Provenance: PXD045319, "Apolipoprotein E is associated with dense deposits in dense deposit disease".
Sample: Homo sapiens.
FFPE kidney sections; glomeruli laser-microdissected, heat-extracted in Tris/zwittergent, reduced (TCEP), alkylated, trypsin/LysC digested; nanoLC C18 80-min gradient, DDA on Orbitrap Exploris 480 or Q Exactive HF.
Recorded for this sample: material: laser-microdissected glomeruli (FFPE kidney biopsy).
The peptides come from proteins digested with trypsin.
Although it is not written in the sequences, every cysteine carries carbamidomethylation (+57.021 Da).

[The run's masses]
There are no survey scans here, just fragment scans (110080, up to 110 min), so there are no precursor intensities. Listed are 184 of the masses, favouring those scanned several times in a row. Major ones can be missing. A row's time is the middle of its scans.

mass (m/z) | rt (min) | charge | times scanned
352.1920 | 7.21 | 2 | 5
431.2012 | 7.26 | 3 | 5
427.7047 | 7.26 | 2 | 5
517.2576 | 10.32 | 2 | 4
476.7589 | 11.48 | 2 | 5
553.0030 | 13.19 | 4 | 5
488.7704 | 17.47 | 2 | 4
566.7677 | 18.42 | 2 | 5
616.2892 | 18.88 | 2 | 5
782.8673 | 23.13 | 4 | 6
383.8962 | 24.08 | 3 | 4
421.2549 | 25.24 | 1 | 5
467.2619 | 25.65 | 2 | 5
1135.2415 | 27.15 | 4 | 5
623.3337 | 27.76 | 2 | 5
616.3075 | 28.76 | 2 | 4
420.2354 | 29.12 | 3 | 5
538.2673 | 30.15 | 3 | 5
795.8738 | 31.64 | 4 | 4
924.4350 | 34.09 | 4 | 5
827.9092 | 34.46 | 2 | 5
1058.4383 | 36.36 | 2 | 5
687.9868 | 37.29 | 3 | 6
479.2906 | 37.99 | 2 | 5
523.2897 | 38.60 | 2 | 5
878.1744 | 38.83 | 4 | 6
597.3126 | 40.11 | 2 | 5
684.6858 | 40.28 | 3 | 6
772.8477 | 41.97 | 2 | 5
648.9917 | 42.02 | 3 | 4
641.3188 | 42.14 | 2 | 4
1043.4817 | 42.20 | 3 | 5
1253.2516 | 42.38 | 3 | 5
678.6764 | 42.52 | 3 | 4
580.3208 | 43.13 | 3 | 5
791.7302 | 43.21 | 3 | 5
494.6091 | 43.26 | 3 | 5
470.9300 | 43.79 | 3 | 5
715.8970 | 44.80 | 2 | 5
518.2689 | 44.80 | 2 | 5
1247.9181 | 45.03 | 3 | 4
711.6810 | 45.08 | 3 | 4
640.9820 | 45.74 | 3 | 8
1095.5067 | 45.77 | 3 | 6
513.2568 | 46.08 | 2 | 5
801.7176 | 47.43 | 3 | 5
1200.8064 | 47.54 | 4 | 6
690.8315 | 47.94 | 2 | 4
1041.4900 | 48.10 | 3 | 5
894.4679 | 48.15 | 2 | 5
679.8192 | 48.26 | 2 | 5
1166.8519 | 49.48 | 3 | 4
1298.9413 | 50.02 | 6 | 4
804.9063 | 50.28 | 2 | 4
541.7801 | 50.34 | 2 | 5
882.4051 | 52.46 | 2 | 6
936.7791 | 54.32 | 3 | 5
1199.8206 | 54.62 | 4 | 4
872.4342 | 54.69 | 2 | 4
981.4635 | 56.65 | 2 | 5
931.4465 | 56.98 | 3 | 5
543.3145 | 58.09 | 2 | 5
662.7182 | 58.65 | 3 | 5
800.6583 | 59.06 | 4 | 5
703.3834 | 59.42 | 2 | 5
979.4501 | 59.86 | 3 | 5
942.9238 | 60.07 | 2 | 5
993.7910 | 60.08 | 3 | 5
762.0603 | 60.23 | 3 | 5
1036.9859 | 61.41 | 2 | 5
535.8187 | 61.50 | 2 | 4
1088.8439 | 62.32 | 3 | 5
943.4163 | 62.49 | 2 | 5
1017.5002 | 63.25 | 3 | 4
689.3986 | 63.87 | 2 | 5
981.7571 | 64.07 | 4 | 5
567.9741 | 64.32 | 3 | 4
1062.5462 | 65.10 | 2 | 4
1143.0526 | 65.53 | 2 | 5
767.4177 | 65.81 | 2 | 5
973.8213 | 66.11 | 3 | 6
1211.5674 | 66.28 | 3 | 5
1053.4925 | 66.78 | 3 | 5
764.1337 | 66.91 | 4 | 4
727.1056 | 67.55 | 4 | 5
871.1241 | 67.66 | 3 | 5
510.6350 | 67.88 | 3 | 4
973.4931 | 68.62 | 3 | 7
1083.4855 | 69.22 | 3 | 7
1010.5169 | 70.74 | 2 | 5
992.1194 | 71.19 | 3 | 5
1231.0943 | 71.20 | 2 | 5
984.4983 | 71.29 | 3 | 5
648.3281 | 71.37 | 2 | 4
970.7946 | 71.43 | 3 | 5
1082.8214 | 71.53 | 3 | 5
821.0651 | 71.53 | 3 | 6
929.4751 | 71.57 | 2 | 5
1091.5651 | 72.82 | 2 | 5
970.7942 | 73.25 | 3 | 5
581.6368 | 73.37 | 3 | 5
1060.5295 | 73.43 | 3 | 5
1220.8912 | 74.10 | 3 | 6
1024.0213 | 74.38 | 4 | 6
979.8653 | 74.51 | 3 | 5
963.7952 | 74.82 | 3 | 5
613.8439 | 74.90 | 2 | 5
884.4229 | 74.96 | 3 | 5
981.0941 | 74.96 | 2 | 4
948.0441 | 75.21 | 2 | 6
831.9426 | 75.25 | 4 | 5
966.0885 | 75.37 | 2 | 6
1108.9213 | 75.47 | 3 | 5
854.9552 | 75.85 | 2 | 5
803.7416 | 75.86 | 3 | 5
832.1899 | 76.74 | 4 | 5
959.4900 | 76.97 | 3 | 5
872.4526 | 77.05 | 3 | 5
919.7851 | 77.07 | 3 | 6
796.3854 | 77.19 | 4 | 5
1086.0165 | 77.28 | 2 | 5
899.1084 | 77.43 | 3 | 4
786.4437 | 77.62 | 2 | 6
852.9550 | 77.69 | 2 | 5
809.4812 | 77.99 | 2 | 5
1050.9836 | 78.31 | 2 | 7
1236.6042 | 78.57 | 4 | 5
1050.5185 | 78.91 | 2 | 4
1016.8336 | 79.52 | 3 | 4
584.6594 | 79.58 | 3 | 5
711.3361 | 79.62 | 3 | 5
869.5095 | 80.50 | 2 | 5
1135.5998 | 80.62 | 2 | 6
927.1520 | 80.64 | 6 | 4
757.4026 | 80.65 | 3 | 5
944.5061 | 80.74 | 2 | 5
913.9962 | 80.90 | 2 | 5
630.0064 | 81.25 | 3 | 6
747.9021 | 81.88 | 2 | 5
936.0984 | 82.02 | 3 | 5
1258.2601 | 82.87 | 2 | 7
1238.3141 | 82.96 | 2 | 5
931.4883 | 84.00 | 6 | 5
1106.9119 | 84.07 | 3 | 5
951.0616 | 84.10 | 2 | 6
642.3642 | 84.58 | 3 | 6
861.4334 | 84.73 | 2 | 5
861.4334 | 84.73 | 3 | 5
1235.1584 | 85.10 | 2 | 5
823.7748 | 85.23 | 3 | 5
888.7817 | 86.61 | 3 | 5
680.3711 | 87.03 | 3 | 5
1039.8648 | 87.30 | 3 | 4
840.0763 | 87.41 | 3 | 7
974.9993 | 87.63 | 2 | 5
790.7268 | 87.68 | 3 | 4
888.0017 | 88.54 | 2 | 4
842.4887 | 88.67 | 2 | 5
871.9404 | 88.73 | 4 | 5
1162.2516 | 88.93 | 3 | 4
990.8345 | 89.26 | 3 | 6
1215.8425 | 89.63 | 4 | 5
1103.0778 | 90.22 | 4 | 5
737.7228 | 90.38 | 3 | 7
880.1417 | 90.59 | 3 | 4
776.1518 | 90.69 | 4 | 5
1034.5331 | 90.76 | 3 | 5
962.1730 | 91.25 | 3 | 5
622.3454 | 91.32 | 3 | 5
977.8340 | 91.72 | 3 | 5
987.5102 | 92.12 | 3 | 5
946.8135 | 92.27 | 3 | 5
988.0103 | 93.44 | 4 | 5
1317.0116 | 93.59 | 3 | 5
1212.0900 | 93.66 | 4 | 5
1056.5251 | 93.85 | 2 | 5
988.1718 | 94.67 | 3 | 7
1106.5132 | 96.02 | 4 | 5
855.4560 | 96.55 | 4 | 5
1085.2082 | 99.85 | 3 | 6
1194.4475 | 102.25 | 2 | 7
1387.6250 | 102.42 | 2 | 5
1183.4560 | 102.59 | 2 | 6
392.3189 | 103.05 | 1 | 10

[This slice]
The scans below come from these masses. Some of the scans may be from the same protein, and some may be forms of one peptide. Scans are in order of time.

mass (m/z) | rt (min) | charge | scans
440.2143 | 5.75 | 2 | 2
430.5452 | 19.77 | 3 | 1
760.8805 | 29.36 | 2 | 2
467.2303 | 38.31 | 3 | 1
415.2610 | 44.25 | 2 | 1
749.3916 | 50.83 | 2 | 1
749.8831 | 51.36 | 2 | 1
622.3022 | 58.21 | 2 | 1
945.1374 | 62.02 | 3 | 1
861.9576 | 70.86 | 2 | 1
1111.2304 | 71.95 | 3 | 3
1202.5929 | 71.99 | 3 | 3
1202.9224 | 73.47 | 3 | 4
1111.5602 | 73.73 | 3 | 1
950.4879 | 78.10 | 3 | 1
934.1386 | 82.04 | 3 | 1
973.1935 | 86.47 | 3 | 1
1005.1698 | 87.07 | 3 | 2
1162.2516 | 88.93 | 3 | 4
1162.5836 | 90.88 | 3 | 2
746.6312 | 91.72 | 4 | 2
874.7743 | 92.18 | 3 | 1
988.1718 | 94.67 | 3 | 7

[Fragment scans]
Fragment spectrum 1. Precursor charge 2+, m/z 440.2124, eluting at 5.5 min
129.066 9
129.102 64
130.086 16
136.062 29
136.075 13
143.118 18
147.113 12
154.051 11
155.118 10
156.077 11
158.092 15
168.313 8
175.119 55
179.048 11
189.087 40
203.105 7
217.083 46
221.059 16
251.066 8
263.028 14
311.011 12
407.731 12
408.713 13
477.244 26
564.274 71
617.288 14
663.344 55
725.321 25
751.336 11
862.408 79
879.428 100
Peptide call: SEVSSGSAR [0.85]
Fragment assignments: 158.092 is y1-NH3, 175.119 is y1, 189.087 is a2, 217.083 is b2, 477.244 is y5, 564.274 is y6, 663.344 is y7

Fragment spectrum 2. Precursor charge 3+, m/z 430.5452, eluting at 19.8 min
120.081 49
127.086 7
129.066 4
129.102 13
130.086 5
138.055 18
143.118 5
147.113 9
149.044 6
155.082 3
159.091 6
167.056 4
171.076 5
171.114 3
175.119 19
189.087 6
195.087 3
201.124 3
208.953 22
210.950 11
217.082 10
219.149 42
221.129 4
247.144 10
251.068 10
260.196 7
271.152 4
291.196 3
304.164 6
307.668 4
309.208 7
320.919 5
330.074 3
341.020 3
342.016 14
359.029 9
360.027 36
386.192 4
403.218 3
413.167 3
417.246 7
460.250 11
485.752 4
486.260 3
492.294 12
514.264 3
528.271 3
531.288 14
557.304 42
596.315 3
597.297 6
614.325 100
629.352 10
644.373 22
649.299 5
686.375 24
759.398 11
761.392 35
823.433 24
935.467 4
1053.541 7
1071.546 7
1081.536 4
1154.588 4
Peptide call: AM(ox)TFHGHGFLR [0.99]
Fragment assignments: 120.081 is immonium F, 155.082 is b2-CH4SO, 175.119 is y1, 485.752 is y8^2+, 492.294 is y4, 629.352 is y5, 686.375 is y6, 823.433 is y7, 1053.541 is y9-H2O, 1071.546 is y9, 1154.588 is y10-CH4SO

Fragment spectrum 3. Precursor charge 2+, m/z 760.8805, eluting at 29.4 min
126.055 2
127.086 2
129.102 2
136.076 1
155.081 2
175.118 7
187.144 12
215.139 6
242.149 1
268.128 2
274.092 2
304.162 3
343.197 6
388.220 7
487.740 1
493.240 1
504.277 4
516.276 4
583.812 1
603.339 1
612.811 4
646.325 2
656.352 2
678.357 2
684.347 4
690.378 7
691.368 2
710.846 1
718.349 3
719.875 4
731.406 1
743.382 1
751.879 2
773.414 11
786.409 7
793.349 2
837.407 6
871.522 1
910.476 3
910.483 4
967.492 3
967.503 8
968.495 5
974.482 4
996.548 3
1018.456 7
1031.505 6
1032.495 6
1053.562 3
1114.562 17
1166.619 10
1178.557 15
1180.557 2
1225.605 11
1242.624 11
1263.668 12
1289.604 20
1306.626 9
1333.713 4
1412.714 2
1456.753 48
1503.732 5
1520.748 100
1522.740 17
Peptide call: TLQFGHM(ox)SVTVER [0.99]
Fragment assignments: 175.118 is y1, 187.144 is a2, 215.139 is b2, 304.162 is y2, 343.197 is b3, 487.740 is y8^2+, 504.277 is y4, 603.339 is y5, 656.352 is a6, 684.347 is b6, 690.378 is y6, 751.879 is p-H2O^2+, 773.414 is y7-CH4SO, 837.407 is y7, 910.476 is y8-CH4SO, 967.492 is y9-CH4SO, 974.482 is y8, 1031.505 is y9, 1114.562 is y10-CH4SO, 1178.557 is y10, 1242.624 is y11-CH4SO, 1289.604 is y11-NH3, 1306.626 is y11, 1520.748 is p

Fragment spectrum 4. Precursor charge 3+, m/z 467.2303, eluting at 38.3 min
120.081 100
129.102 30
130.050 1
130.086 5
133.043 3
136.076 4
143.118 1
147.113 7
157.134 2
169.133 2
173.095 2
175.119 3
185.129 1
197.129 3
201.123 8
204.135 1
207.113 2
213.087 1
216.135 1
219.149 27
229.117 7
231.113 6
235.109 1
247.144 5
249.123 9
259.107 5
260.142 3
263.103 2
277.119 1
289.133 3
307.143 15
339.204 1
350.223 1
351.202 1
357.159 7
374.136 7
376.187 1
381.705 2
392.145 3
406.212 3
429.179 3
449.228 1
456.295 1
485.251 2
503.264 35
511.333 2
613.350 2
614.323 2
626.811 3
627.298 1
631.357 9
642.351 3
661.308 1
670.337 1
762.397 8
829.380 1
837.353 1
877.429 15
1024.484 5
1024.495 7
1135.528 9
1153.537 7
Peptide call: FVEFDMKPVCK [0.99]
Fragment assignments: 120.081 is immonium F, 129.102 is y1-H2O, 130.086 is y1-NH3, 133.043 is immonium C(cam), 147.113 is y1, 169.133 is internal-PV-CO, 197.129 is internal-PV, 201.123 is internal-VE-CO, 219.149 is a2, 229.117 is internal-VE, 235.109 is internal-FD-CO, 247.144 is b2, 249.123 is internal-EF-CO, 259.107 is internal-EF-H2O, 260.142 is internal-MK, 263.103 is internal-FD, 277.119 is internal-EF, 289.133 is y2-H2O, 307.143 is y2, 357.159 is internal-PVC, 374.136 is internal-EFD-H2O, 376.187 is b3, 381.705 is y6^2+, 392.145 is internal-EFD, 406.212 is y3, 485.251 is y4-H2O, 503.264 is y4, 626.811 is y10^2+, 631.357 is y5, 762.397 is y6, 877.429 is y7, 1024.495 is y8, 1135.528 is y9-H2O, 1153.537 is y9

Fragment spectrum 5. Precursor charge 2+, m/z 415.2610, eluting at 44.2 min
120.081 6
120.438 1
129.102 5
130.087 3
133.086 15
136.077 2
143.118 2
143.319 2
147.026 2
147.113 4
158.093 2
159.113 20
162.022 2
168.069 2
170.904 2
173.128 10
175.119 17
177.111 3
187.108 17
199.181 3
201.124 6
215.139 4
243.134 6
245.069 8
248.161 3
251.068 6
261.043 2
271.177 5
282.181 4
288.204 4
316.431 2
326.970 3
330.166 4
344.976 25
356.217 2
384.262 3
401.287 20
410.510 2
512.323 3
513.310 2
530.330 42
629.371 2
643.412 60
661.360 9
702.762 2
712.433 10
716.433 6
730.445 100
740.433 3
Peptide call: VSLQ(deam)LLR [0.99]
Fragment assignments: 158.093 is y1-NH3, 159.113 is a2, 173.128 is internal-SL-CO, 175.119 is y1, 187.108 is b2, 201.124 is internal-SL, 215.139 is internal-LQ(deam)-CO, 243.134 is internal-LQ(deam), 271.177 is y2-NH3, 282.181 is b3-H2O, 288.204 is y2, 330.166 is internal-SLQ(deam), 356.217 is internal-LQ(deam)L, 384.262 is y3-NH3, 401.287 is y3, 512.323 is y4-H2O, 530.330 is y4, 643.412 is y5, 712.433 is y6-H2O, 730.445 is y6

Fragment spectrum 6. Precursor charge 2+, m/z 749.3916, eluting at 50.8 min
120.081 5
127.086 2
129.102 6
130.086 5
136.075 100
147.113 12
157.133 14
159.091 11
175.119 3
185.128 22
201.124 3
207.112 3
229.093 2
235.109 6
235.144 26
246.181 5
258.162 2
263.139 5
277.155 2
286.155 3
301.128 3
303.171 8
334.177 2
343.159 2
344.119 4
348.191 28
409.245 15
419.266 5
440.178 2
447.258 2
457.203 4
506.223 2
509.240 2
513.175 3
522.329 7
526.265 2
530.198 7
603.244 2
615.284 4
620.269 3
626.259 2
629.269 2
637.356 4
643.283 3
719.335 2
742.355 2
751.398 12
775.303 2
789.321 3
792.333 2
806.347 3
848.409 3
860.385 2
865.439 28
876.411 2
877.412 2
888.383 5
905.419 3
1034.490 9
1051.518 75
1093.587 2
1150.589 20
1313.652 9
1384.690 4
Peptide call: LAYVWNNDIYVK [0.99]
Fragment assignments: 129.102 is y1-H2O, 130.086 is y1-NH3, 136.075 is immonium Y, 147.113 is y1, 157.133 is a2, 159.091 is immonium W, 185.128 is b2, 207.112 is internal-AY-CO, 229.093 is internal-NN, 235.109 is internal-AY, 235.144 is internal-YV-CO, 246.181 is y2, 258.162 is internal-VW-CO, 263.139 is internal-YV, 277.155 is internal-IY, 286.155 is internal-VW, 301.128 is internal-WN, 334.177 is internal-AYV, 343.159 is internal-NDI, 344.119 is internal-NND, 348.191 is b3, 409.245 is y3, 419.266 is a4, 447.258 is b4, 457.203 is internal-NNDI, 506.223 is internal-NDIY, 522.329 is y4, 526.265 is y8^2+, 530.198 is internal-WNND, 637.356 is y5, 751.398 is y6, 848.409 is y7-NH3, 865.439 is y7, 1034.490 is y8-NH3, 1051.518 is y8, 1150.589 is y9, 1313.652 is y10, 1384.690 is y11

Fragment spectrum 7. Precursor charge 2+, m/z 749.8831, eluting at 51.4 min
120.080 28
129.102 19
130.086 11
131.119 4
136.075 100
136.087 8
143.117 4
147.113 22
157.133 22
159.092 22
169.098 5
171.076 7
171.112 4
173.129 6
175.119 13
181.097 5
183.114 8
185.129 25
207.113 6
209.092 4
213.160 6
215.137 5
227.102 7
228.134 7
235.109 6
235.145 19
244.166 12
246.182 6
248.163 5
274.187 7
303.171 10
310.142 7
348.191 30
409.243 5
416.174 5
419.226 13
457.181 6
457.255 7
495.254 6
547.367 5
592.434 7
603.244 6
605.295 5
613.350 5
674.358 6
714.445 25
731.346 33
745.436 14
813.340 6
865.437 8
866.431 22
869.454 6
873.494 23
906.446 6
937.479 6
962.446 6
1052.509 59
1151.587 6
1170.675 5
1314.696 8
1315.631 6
Compared with scan 6, this peptide measures about 0.98 Da heavier. Recurring here: scan 6's b2, b3, y1, y2 and y3. Moved by the same mass: that scan's y7 to 866.431, y8 to 1052.509, y9 to 1151.587.
Peptide call: LAYVWN(deam)NDIYVK [0.50] / LAYVWNN(deam)DIYVK [0.45]
Fragment assignments under the best match: 129.102 is y1-H2O, 130.086 is y1-NH3, 136.075 is immonium Y, 147.113 is y1, 157.133 is a2, 159.092 is immonium W, 185.129 is b2, 207.113 is internal-AY-CO, 235.109 is internal-AY, 246.182 is y2, 348.191 is b3, 409.243 is y3, 731.346 is b6-NH3, 866.431 is y7, 1052.509 is y8, 1151.587 is y9

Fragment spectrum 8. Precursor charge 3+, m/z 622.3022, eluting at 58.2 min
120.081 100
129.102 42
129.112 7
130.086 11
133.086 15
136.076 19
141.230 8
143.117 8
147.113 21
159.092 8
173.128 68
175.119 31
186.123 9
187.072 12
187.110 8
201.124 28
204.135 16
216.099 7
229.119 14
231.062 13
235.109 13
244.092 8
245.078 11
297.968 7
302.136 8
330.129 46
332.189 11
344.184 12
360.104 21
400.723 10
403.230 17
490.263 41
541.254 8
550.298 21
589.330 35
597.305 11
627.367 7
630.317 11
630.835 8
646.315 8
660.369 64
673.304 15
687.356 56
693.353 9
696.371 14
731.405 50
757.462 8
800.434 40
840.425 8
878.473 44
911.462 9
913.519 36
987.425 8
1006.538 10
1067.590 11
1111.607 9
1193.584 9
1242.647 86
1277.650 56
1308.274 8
Peptide call: SIDEDIGEQFAAVSLDR [0.99]
Fragment assignments: 120.081 is immonium F, 129.112 is immonium R, 173.128 is a2, 175.119 is y1, 201.124 is b2, 360.104 is internal-DED, 403.230 is y3, 490.263 is y4, 589.330 is y5, 660.369 is y6, 673.304 is b6, 731.405 is y7, 878.473 is y8, 987.425 is b9, 1006.538 is y9

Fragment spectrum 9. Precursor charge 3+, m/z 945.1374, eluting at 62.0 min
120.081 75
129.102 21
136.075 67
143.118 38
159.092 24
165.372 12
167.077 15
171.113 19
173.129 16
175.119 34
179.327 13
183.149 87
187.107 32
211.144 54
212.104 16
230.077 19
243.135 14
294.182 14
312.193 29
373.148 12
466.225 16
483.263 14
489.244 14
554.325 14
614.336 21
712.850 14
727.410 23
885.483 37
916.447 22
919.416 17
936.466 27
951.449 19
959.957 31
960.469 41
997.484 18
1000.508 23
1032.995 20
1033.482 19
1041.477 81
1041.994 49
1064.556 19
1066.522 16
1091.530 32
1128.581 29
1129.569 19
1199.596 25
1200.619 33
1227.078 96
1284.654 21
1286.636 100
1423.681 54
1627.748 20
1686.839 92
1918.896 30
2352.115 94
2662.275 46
Peptide call: VAPLTGNVYSGFGFHSAQDSALLYYR [0.99]
Fragment assignments: 120.081 is immonium F, 136.075 is immonium Y, 143.118 is a2, 171.113 is b2, 175.119 is y1, 183.149 is internal-PL-CO, 211.144 is internal-PL, 294.182 is internal-PLT-H2O, 312.193 is internal-PLT, 614.336 is y4, 727.410 is y5, 885.483 is y7, 916.447 is y16^2+, 951.449 is y17-NH3^2+, 959.957 is y17^2+, 1000.508 is y8, 1032.995 is y18-NH3^2+, 1041.477 is y18^2+, 1128.581 is y9, 1199.596 is y10, 1227.078 is y22^2+, 1286.636 is y11, 1423.681 is y12, 1918.896 is y17, 2352.115 is y21

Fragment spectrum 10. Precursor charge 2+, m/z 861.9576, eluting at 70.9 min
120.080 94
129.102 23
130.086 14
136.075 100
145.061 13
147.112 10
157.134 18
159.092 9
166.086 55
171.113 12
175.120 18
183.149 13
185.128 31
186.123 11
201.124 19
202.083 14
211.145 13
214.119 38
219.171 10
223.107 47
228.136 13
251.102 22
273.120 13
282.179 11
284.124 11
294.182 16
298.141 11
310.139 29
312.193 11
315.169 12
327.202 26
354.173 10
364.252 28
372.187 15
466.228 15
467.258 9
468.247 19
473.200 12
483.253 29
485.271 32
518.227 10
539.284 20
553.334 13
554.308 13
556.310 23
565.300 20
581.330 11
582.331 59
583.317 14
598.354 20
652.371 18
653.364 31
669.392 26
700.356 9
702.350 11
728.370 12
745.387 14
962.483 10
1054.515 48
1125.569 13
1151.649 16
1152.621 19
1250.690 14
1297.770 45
Peptide call: LALSNVAPLTGNVYSGF [0.99]
Fragment assignments: 120.080 is immonium F, 136.075 is immonium Y, 157.134 is a2, 166.086 is y1, 185.128 is b2, 223.107 is y2, 273.120 is internal-TGN, 282.179 is internal-APL, 294.182 is internal-PLT-H2O, 310.139 is y3, 312.193 is internal-PLT, 315.169 is internal-LSN, 372.187 is internal-SNVA, 473.200 is y4, 483.253 is internal-PLTGN, 581.330 is b6-NH3, 598.354 is b6, 652.371 is b7-NH3, 669.392 is b7, 1054.515 is y10, 1125.569 is y11, 1151.649 is b12

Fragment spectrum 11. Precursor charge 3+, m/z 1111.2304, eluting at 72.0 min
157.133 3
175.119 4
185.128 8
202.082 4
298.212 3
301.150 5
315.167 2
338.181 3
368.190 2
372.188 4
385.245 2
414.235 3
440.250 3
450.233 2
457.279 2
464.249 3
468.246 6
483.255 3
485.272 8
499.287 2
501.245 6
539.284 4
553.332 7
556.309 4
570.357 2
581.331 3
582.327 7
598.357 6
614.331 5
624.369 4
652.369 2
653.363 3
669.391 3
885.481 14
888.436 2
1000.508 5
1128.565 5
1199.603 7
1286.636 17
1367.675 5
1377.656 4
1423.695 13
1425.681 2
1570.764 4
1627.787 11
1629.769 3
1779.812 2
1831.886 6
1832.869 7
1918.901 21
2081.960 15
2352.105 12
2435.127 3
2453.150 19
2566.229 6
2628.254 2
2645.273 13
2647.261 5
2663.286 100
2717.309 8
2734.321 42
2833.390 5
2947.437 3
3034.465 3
Relative to scan 9, this peptide measures about 498.28 Da heavier. Recurring here: that scan's y7, y8, y9, y10, y11, y12, y17 and y21. Moved by the same mass: scan 9's b2 to 669.391 (b7 here).
Peptide call: LALSNVAPLTGNVYSGFGFHSAQDSALLYYR [0.99]
Fragment assignments: 157.133 is a2, 175.119 is y1, 185.128 is b2, 202.082 is internal-SN, 298.212 is b3, 301.150 is internal-SNV, 315.167 is internal-LSN, 338.181 is y2, 372.188 is internal-SNVA, 385.245 is b4, 414.235 is internal-LSNV, 483.255 is internal-PLTGN, 499.287 is b5, 501.245 is y3, 570.357 is a6, 581.331 is b6-NH3, 582.327 is internal-PLTGNV, 598.357 is b6, 614.331 is y4, 652.369 is b7-NH3, 669.391 is b7, 885.481 is y7, 1000.508 is y8, 1128.565 is y9, 1199.603 is y10, 1286.636 is y11, 1367.675 is y25^2+, 1423.695 is y12, 1570.764 is y13, 1627.787 is y14, 1831.886 is y16, 1918.901 is y17, 2081.960 is y18, 2352.105 is y21, 2435.127 is y22-H2O, 2453.150 is y22, 2566.229 is y23, 2645.273 is y24-H2O, 2663.286 is y24, 2717.309 is y25-NH3, 2734.321 is y25, 2833.390 is y26, 2947.437 is y27, 3034.465 is y28

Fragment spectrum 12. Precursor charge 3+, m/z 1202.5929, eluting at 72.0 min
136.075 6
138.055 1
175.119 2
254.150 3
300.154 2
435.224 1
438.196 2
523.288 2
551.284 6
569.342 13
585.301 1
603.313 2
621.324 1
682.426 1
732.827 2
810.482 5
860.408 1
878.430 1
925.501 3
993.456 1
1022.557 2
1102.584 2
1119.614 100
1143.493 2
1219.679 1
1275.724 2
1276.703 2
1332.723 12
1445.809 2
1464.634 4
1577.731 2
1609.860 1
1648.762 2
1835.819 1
Peptide call: ATVYSVEQDNDLELADAYYLGGVPPDQLPPSLR [0.99]
Fragment assignments: 136.075 is immonium Y, 175.119 is y1, 254.150 is b3-H2O, 300.154 is internal-LAD, 435.224 is b4, 438.196 is internal-PPDQ, 551.284 is internal-PPDQL, 569.342 is y5, 603.313 is b6-H2O, 621.324 is b6, 682.426 is y6, 810.482 is y7, 860.408 is b8-H2O, 878.430 is b8, 925.501 is y8, 993.456 is b9, 1022.557 is y9, 1102.584 is y10-NH3, 1119.614 is y10, 1275.724 is y12, 1332.723 is y13, 1445.809 is y14, 1464.634 is b13, 1577.731 is b14, 1648.762 is b15

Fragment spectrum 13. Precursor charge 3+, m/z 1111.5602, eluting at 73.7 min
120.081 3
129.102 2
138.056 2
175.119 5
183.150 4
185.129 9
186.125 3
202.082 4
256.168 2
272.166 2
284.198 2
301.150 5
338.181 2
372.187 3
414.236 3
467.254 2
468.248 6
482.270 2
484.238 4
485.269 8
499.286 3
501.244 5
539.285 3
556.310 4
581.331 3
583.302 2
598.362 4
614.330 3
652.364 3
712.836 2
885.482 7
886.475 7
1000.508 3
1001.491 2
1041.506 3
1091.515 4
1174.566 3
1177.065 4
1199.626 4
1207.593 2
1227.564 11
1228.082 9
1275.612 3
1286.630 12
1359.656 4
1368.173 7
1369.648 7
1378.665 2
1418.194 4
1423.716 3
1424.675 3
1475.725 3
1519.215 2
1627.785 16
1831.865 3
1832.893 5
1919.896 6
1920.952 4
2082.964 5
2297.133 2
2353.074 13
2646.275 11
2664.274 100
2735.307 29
Peptide call: no reliable match

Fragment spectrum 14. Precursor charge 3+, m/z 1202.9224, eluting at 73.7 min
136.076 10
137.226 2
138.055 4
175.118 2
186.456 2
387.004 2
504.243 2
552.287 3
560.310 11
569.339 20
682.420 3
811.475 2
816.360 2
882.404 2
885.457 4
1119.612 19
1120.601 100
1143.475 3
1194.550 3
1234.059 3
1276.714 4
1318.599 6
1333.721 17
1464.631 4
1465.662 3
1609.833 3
Compared with scan 12, this peptide measures about 0.99 Da heavier. Shared peaks include that scan's b13, y1, y5 and y6. Shifted by that mass: that scan's y7 to 811.475, y10 to 1120.601, y12 to 1276.714, y13 to 1333.721.
Peptide call: ATVYSVEQDNDLELADAYYLGGVPPDQ(deam)LPPSLR [0.85]
Fragment assignments: 136.076 is immonium Y, 175.118 is y1, 504.243 is b5-H2O, 552.287 is y10-NH3^2+, 569.339 is y5, 682.420 is y6, 811.475 is y7, 1120.601 is y10, 1276.714 is y12, 1318.599 is b12-NH3, 1333.721 is y13, 1464.631 is b13, 1609.833 is y15

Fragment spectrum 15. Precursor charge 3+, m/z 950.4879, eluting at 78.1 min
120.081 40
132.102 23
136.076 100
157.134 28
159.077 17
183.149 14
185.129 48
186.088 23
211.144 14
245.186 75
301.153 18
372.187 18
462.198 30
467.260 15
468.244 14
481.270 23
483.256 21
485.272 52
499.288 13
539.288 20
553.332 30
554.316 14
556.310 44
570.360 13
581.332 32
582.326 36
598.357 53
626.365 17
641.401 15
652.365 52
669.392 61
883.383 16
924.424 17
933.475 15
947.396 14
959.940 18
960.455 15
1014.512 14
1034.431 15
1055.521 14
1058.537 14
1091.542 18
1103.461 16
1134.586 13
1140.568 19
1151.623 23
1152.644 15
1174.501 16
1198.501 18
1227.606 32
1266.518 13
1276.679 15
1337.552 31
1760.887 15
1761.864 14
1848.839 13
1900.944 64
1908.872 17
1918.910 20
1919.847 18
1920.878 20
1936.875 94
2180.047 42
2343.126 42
Relative to scan 11, this peptide measures about 482.23 Da lighter. The peaks in common include scan 11's b2, b5, b6 and b7. Shifted by that mass: that scan's y4 to 132.102 (y1 here).
Peptide call: LALSNVAPLTGNVYSGFGFHSAQDSALL [0.90]
Fragment assignments: 120.081 is immonium F, 132.102 is y1, 136.076 is immonium Y, 157.134 is a2, 185.129 is b2, 245.186 is y2, 301.153 is internal-SNV, 372.187 is internal-SNVA, 483.256 is internal-PLTGN, 499.288 is b5, 570.360 is a6, 581.332 is b6-NH3, 582.326 is internal-PLTGNV, 598.357 is b6, 641.401 is a7, 652.365 is b7-NH3, 669.392 is b7, 1014.512 is b20-H2O^2+, 1058.537 is b21-NH3^2+

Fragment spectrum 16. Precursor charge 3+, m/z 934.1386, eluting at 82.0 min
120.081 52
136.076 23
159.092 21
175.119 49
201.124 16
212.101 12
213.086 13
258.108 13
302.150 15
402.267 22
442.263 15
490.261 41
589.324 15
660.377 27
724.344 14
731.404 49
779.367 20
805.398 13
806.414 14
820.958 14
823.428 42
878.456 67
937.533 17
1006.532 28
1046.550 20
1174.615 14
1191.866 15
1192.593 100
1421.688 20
Against scan 8, this peptide measures about 935.51 Da heavier. The peaks in common include scan 8's y1, y4, y5, y7 and y9.
Peptide call: QLGEAGPAVLSIDEDIGEQFAAVSLDR [0.90]
Fragment assignments: 120.081 is immonium F, 175.119 is y1, 201.124 is internal-LS, 258.108 is internal-EQ, 490.261 is y4, 589.324 is y5, 731.404 is y7, 806.414 is b9-NH3, 823.428 is b9, 1006.532 is y9, 1192.593 is y11

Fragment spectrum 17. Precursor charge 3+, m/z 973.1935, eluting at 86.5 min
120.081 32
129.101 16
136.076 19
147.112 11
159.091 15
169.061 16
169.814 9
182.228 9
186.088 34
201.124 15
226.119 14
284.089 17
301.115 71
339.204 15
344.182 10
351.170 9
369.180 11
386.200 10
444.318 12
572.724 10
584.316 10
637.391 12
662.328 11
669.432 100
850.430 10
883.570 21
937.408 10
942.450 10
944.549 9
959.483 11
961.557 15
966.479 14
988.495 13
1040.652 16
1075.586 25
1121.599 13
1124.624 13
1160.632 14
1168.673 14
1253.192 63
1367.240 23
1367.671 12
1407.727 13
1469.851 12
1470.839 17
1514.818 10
Peptide call: GQDLGQAVLDAGHSVSTLEK(fo)TLPQLLAK [0.35]
Fragment assignments: 129.101 is y1-H2O, 147.112 is y1, 169.061 is b2-NH3, 186.088 is b2, 201.124 is y2-NH3, 284.089 is b3-NH3, 301.115 is b3, 339.204 is internal-LPQ, 344.182 is internal-TLE, 444.318 is y4, 669.432 is y6, 883.570 is y8, 1124.624 is y21^2+, 1168.673 is y10, 1469.851 is y13

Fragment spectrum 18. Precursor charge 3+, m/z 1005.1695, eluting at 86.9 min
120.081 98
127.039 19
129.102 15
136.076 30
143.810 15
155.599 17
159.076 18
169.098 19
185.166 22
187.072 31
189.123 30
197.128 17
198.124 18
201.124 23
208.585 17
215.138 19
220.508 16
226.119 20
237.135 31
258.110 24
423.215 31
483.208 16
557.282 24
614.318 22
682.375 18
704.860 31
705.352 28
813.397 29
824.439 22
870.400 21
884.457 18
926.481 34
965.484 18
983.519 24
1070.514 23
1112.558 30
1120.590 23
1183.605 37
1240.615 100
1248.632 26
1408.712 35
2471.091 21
Peptide call: VHWVYQLGEAGPAVLSIDEDIGEQFAAV [0.90]
Fragment assignments: 120.081 is immonium F, 136.076 is immonium Y, 159.076 is internal-GE-CO, 169.098 is internal-PA, 187.072 is internal-GE, 189.123 is y2, 201.124 is internal-LS, 226.119 is internal-AGP, 237.135 is b2, 258.110 is internal-EQ, 423.215 is b3, 704.860 is b13^2+, 813.397 is b6, 926.481 is b7, 965.484 is b8-H2O, 983.519 is b8, 1112.558 is b9, 1183.605 is b10, 1240.615 is b11, 1408.712 is b13

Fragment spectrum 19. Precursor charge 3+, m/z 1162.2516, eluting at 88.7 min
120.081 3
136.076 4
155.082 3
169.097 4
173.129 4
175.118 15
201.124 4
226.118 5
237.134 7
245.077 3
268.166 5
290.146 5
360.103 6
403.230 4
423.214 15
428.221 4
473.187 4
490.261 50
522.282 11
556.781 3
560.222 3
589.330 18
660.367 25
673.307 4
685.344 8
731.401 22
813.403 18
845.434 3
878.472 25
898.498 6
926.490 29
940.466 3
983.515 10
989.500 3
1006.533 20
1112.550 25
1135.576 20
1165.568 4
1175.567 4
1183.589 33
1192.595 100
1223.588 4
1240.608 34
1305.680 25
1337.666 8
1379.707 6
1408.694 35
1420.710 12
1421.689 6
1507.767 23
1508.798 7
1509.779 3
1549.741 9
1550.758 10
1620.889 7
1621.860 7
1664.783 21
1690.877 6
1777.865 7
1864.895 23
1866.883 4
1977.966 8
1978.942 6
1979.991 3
Compared with scan 18, this peptide measures about 471.25 Da heavier. Shared peaks include that scan's b3, b6, b7, b8, b9, b10, b11 and b13. Moved by the same mass: scan 18's y2 to 660.367 (y6 here).
Peptide call: VHWVYQLGEAGPAVLSIDEDIGEQFAAVSLDR [0.99]
Fragment assignments: 120.081 is immonium F, 136.076 is immonium Y, 155.082 is internal-GP, 169.097 is internal-PA, 173.129 is internal-LS-CO, 175.118 is y1, 201.124 is internal-LS, 226.118 is internal-AGP, 237.134 is b2, 245.077 is internal-DE, 268.166 is internal-PAV, 290.146 is y2, 360.103 is internal-DED, 403.230 is y3, 423.214 is b3, 473.187 is internal-IDED, 490.261 is y4, 522.282 is b4, 556.781 is b9^2+, 589.330 is y5, 660.367 is y6, 685.344 is b5, 731.401 is y7, 813.403 is b6, 845.434 is b16-H2O^2+, 878.472 is y8, 898.498 is a7, 926.490 is b7, 983.515 is b8, 989.500 is y18^2+, 1006.533 is y9, 1112.550 is b9, 1135.576 is y10, 1165.568 is b10-H2O, 1183.589 is b10, 1192.595 is y11, 1223.588 is b11-NH3, 1240.608 is b11, 1305.680 is y12, 1337.666 is b12, 1408.694 is b13, 1420.710 is y13, 1507.767 is b14, 1549.741 is y14, 1550.758 is y14 isotope, 1664.783 is y15, 1690.877 is b16-NH3, 1777.865 is y16, 1864.895 is y17, 1977.966 is y18

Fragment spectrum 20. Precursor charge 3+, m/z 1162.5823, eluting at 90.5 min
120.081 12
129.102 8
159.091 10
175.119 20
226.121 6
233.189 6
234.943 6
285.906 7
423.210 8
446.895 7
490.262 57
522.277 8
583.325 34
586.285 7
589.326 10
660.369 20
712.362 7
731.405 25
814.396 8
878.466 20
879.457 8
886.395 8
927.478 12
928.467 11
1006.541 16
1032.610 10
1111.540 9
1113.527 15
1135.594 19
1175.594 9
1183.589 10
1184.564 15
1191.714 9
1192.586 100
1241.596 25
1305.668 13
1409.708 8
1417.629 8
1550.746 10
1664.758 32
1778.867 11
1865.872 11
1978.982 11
Relative to scan 19, the neutral mass is about 0.99 Da heavier. Recurring here: scan 19's y6, y7, y8, y9, y10, y11, y12 and y15. Moved by the same mass: that scan's b6 to 814.396, b7 to 927.478, b9 to 1113.527, b10 to 1184.564, b11 to 1241.596.
Peptide call: VHWVYQ(deam)LGEAGPAVLSIDEDIGEQFAAVSLDR [0.95]
Fragment assignments: 120.081 is immonium F, 159.091 is immonium W, 175.119 is y1, 423.210 is b3, 490.262 is y4, 522.277 is b4, 589.326 is y5, 660.369 is y6, 731.405 is y7, 814.396 is b6, 878.466 is y8, 927.478 is b7, 1006.541 is y9, 1113.527 is b9, 1135.594 is y10, 1184.564 is b10, 1192.586 is y11, 1241.596 is b11, 1305.668 is y12, 1409.708 is b13, 1664.758 is y15

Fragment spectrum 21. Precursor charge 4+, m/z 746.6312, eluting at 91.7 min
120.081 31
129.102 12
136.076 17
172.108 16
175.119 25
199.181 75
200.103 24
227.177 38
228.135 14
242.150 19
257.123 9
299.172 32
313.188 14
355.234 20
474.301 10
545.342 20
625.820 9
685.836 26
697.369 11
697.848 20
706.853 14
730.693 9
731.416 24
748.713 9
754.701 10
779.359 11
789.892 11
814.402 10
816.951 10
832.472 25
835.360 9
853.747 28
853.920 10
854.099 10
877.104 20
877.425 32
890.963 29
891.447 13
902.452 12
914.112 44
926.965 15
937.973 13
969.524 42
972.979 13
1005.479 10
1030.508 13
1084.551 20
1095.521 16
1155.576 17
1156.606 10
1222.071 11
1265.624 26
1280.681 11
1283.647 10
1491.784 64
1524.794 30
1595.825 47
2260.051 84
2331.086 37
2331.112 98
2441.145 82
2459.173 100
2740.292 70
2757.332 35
Peptide call: ILQAVQAAEDAAGQALQQADHTWATVVR with a sodium ion in place of a proton (+21.982 Da) (unlocalised) [0.90]
Fragment assignments: 172.108 is internal-QA-CO, 175.119 is y1, 199.181 is a2, 200.103 is internal-QA, 227.177 is b2, 228.135 is internal-VQ, 242.150 is internal-LQ, 257.123 is internal-QQ, 299.172 is internal-QAV, 313.188 is internal-LQA, 355.234 is b3, 474.301 is y4, 545.342 is y5, 697.848 is y12-NH3^2+, 731.416 is y6, 789.892 is y14-NH3^2+, 832.472 is y7, 853.920 is y15-NH3^2+, 877.104 is y25^3+, 890.963 is y16^2+, 969.524 is y8, 1030.508 is y19^2+, 1084.551 is y9, 1155.576 is y10, 1265.624 is y11-H2O, 1283.647 is y11, 1524.794 is y13, 1595.825 is y14, 2260.051 is y21, 2331.112 is y22, 2441.145 is y23-H2O, 2459.173 is y23, 2740.292 is y26-NH3, 2757.332 is y26

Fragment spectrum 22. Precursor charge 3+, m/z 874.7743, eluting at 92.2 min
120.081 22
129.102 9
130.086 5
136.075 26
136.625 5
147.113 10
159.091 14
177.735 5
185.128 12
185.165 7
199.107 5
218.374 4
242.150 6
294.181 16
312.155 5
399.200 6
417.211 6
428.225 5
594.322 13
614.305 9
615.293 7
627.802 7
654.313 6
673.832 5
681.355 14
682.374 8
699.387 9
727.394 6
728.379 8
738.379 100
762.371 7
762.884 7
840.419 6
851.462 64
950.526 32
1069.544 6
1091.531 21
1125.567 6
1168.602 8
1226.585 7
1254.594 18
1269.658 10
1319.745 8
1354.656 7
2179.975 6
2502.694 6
Peptide call: IAIWGWSYGGYVTSMVLGSGSGVFK [0.99]
Fragment assignments: 120.081 is immonium F, 129.102 is y1-H2O, 130.086 is y1-NH3, 136.075 is immonium Y, 147.113 is y1, 159.091 is immonium W, 185.128 is b2, 294.181 is y2, 594.322 is y6, 681.355 is y7, 727.394 is b6, 738.379 is y8, 851.462 is y9, 950.526 is y10, 1091.531 is b10, 1168.602 is y12, 1254.594 is b11, 1269.658 is y13

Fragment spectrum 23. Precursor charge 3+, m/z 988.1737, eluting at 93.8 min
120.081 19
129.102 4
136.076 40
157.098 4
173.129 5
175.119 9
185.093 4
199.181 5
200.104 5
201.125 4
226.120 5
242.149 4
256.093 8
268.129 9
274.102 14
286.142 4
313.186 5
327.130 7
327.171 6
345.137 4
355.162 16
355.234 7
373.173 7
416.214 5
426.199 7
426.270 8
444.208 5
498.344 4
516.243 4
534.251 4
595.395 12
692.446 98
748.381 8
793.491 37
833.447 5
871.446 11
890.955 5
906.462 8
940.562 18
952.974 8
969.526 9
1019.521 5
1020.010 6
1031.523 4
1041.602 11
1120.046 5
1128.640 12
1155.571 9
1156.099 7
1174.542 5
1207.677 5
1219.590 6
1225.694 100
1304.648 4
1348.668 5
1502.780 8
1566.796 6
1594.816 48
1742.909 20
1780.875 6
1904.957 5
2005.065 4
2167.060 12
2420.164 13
Peptide call: ILQAVQAAEDAAGQALQQ(deam)ADHTWATVVR [0.10] / ILQAVQAAEDAAGQALQ(deam)QADHTWATVVR [0.10] / ILQAVQAAEDAAGQ(deam)ALQQADHTWATVVR [0.10]
Fragment assignments under the best match: 175.119 is y1, 199.181 is a2, 355.234 is b3, 426.270 is b4, 969.526 is y8, 1020.010 is y19^2+, 1120.046 is y21^2+, 1219.590 is y23^2+, 1304.648 is y25^2+, 1348.668 is b14-H2O, 2420.164 is y23-H2O

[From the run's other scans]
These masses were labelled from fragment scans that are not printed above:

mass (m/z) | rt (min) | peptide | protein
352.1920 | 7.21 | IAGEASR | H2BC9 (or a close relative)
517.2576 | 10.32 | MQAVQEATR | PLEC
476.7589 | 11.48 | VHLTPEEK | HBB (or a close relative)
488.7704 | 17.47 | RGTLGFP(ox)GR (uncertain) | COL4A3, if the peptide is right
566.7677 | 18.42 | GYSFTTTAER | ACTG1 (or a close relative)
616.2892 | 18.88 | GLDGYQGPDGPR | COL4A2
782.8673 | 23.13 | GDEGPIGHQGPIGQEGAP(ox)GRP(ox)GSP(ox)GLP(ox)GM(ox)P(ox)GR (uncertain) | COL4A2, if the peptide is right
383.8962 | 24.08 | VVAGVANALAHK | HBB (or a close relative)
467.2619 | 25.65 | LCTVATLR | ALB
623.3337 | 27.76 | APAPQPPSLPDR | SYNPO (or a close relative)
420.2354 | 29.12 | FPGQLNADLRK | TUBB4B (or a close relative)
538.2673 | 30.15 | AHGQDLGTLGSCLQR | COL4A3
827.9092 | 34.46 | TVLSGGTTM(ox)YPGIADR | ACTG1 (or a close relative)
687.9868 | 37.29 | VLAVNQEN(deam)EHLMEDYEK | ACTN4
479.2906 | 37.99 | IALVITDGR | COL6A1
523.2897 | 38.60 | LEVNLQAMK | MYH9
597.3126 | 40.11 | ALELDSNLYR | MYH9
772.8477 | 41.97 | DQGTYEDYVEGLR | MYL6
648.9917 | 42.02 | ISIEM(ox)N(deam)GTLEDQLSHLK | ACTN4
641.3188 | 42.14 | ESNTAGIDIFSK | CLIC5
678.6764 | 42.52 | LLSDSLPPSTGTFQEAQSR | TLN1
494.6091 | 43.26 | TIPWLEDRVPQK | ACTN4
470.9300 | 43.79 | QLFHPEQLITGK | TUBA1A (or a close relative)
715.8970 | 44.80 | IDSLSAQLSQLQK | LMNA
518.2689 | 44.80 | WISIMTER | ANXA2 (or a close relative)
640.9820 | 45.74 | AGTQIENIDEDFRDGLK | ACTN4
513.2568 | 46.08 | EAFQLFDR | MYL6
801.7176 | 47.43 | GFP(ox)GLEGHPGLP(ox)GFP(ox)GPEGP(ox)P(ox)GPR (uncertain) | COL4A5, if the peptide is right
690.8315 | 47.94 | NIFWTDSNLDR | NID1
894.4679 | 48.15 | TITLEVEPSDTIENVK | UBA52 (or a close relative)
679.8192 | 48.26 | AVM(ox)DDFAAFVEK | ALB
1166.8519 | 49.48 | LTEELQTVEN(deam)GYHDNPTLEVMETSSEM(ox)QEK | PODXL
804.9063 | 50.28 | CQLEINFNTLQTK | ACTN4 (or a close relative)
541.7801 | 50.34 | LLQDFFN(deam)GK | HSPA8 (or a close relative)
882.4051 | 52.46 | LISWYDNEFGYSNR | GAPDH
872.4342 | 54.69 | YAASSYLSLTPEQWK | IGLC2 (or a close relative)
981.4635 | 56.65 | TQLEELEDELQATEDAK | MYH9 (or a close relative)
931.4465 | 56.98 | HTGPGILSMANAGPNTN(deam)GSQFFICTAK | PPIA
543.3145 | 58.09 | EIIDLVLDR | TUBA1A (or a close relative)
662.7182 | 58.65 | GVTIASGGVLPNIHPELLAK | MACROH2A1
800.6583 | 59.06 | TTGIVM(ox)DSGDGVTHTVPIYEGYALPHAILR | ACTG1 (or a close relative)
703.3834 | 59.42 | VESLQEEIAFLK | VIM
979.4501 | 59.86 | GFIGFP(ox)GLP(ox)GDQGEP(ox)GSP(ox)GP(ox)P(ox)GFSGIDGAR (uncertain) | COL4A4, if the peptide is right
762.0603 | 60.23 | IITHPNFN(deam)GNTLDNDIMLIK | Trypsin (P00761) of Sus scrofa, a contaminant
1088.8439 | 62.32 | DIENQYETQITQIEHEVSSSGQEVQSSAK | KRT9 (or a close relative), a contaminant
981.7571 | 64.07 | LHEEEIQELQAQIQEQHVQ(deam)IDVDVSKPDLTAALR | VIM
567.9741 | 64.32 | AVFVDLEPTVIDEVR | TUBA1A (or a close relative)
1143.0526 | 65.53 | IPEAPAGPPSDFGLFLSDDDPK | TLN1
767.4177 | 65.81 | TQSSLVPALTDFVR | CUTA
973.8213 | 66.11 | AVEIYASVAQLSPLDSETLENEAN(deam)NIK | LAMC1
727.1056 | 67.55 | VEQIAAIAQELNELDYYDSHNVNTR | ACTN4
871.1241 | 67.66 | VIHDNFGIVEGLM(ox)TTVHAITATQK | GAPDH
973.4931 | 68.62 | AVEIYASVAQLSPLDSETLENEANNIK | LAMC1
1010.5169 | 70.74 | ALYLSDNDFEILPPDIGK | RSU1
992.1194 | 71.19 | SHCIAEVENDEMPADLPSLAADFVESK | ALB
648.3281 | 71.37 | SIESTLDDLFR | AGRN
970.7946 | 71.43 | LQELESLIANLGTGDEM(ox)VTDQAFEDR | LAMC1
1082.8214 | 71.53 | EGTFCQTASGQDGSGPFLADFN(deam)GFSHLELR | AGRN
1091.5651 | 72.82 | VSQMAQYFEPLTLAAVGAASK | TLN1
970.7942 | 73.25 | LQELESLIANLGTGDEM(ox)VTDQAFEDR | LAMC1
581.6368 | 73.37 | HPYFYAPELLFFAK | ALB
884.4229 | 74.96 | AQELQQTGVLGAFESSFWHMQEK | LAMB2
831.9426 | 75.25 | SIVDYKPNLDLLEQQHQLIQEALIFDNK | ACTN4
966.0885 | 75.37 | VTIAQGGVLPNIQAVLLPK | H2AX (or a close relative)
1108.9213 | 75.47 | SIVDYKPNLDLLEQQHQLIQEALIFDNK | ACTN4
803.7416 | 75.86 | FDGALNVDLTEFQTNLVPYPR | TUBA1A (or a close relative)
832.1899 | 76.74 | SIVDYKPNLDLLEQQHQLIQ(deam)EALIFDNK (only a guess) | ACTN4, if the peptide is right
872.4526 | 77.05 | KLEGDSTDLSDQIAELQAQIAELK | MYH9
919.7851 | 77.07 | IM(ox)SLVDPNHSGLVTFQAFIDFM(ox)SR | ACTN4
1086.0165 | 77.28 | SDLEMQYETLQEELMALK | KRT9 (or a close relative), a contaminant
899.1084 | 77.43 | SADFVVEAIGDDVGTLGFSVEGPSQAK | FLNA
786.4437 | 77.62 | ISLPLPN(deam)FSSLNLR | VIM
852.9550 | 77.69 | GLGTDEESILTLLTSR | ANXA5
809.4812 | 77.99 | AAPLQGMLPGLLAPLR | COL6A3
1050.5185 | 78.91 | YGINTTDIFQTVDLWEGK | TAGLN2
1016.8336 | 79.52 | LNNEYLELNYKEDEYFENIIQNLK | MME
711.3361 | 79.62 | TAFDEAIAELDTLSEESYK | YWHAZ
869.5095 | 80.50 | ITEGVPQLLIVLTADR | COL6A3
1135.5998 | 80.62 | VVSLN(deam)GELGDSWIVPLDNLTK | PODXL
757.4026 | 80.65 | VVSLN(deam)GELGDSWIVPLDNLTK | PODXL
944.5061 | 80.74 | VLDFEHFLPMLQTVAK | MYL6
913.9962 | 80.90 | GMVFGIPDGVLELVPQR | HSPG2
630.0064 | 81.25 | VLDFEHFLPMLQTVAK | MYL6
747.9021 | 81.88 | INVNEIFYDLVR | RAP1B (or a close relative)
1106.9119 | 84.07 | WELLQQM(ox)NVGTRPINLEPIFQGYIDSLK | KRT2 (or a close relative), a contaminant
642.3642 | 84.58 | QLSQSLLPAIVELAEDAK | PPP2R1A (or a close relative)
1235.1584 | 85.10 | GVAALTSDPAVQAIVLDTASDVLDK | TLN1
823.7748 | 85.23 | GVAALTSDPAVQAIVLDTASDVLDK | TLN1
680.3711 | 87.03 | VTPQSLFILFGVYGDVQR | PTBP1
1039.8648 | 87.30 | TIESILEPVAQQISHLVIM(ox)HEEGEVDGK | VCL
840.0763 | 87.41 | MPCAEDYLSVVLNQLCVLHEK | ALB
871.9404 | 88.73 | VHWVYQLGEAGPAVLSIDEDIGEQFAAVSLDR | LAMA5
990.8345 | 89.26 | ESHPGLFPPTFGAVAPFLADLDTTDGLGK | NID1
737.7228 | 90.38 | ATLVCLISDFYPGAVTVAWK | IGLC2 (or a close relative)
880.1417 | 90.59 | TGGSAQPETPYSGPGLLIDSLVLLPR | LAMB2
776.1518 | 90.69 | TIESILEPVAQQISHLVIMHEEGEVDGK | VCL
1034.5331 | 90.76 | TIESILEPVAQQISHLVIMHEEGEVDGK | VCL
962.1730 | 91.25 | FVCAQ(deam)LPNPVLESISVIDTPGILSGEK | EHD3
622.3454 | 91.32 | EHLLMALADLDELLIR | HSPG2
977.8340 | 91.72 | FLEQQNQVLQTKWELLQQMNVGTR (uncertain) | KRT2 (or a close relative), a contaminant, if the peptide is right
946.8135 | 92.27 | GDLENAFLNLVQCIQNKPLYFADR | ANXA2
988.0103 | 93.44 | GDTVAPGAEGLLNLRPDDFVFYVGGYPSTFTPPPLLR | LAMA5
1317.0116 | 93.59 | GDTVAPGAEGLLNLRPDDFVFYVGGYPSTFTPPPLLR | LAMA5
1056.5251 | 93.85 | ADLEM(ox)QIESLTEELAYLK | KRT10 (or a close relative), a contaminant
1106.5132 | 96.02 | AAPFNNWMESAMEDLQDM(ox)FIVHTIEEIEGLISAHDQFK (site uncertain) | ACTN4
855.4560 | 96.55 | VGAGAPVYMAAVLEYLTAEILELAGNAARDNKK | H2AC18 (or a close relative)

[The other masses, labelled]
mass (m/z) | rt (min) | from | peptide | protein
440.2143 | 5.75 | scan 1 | SEVSSGSAR | AK1
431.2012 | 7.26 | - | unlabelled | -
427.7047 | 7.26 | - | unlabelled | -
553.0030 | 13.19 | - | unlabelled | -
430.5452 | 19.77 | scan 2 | AM(ox)TFHGHGFLR | LAMA5
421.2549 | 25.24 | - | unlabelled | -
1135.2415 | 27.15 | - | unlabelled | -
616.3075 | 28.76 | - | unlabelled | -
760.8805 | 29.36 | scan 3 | TLQFGHM(ox)SVTVER | LAMA5
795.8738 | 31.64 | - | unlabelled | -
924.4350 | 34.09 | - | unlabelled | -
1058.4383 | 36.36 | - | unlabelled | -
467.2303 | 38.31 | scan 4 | FVEFDMKPVCK | LIMS2 (or a close relative)
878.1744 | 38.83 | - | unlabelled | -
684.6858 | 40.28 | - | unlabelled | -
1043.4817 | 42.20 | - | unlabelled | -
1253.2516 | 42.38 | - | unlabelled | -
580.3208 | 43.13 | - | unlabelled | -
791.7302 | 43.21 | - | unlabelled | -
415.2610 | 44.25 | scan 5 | VSLQ(deam)LLR | LAMA5
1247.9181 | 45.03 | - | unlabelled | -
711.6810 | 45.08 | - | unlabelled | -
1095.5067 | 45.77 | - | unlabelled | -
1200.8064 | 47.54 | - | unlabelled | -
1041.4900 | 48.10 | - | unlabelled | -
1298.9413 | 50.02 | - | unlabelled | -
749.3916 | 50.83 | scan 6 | LAYVWNNDIYVK | DPP4
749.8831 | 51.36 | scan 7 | LAYVWN(deam)NDIYVK (site uncertain) | DPP4
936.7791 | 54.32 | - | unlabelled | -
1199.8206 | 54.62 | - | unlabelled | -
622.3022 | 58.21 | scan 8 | SIDEDIGEQFAAVSLDR | LAMA5
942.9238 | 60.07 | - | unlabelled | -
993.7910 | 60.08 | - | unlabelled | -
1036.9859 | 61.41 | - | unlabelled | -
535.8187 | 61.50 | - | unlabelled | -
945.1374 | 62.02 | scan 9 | VAPLTGNVYSGFGFHSAQDSALLYYR | LAMA5
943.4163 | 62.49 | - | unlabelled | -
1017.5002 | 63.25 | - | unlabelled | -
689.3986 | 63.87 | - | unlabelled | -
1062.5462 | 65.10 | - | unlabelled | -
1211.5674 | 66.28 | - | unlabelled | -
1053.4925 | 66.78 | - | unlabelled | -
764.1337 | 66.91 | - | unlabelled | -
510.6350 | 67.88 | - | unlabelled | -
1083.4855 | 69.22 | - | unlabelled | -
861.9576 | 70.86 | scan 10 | LALSNVAPLTGNVYSGF | LAMA5
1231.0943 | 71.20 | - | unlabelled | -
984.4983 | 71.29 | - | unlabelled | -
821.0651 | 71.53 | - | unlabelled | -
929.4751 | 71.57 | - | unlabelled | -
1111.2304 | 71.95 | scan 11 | LALSNVAPLTGNVYSGFGFHSAQDSALLYYR | LAMA5
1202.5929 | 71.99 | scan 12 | ATVYSVEQDNDLELADAYYLGGVPPDQLPPSLR | LAMA5
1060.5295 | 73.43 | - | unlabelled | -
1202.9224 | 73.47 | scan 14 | ATVYSVEQDNDLELADAYYLGGVPPDQ(deam)LPPSLR | LAMA5
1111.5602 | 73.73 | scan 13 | unlabelled | -
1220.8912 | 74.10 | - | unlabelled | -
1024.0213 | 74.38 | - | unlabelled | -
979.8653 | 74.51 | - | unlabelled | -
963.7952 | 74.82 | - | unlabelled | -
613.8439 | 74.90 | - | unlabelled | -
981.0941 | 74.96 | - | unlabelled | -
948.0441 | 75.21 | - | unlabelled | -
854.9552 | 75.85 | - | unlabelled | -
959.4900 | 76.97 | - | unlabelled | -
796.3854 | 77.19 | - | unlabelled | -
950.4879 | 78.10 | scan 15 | LALSNVAPLTGNVYSGFGFHSAQDSALL | LAMA5
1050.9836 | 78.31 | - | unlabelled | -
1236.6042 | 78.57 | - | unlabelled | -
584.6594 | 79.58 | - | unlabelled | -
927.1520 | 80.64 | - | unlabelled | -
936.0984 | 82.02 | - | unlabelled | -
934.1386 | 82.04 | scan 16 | QLGEAGPAVLSIDEDIGEQFAAVSLDR | LAMA5
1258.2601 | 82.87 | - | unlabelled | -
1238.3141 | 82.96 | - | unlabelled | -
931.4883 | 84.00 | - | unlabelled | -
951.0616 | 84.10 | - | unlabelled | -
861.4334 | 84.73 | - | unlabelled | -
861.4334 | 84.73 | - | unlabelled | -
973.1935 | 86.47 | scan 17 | GQDLGQAVLDAGHSVSTLEK(fo)TLPQLLAK (only a guess) | LAMA5, if the peptide is right
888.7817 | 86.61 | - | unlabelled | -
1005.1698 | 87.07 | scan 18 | VHWVYQLGEAGPAVLSIDEDIGEQFAAV | LAMA5
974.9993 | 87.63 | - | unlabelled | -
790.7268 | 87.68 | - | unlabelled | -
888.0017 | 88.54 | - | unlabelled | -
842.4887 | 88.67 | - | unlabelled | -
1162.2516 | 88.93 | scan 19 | VHWVYQLGEAGPAVLSIDEDIGEQFAAVSLDR | LAMA5
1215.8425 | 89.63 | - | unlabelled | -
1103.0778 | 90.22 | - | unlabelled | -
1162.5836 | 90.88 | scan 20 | VHWVYQ(deam)LGEAGPAVLSIDEDIGEQFAAVSLDR | LAMA5
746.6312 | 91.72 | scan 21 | ILQAVQAAEDAAGQALQQADHTWATVVR, carrying a sodium ion in place of a proton (+21.982 Da) at an undetermined site | LAMA5
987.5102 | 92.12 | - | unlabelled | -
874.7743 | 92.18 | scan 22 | IAIWGWSYGGYVTSMVLGSGSGVFK | DPP4
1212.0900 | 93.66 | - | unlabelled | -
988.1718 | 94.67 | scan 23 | ILQAVQAAEDAAGQALQQ(deam)ADHTWATVVR (only a guess) | LAMA5, if the peptide is right
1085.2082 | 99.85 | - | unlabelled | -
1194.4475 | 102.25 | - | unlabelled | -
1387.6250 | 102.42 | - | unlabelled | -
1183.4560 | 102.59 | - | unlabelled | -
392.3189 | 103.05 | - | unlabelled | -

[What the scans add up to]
- Scans 2, 3, 5, 8, 9, 10, 11, 12, 14, 15, 16, 18, 19, 20 and 21: 13 peptides of Laminin subunit alpha-5 (LAMA5, O15230). These scans cover residues 2528-2555, 2804-2848, 3046-3078, 3124-3165 and 3181-3187 of its 3695 residues. Scans 17 and 23 may belong here too.
- Scans 6, 7 and 22: 2 peptides of Dipeptidyl peptidase 4 (DPP4, P27487). These scans cover residues 164-175 and 624-648 of its 766 residues.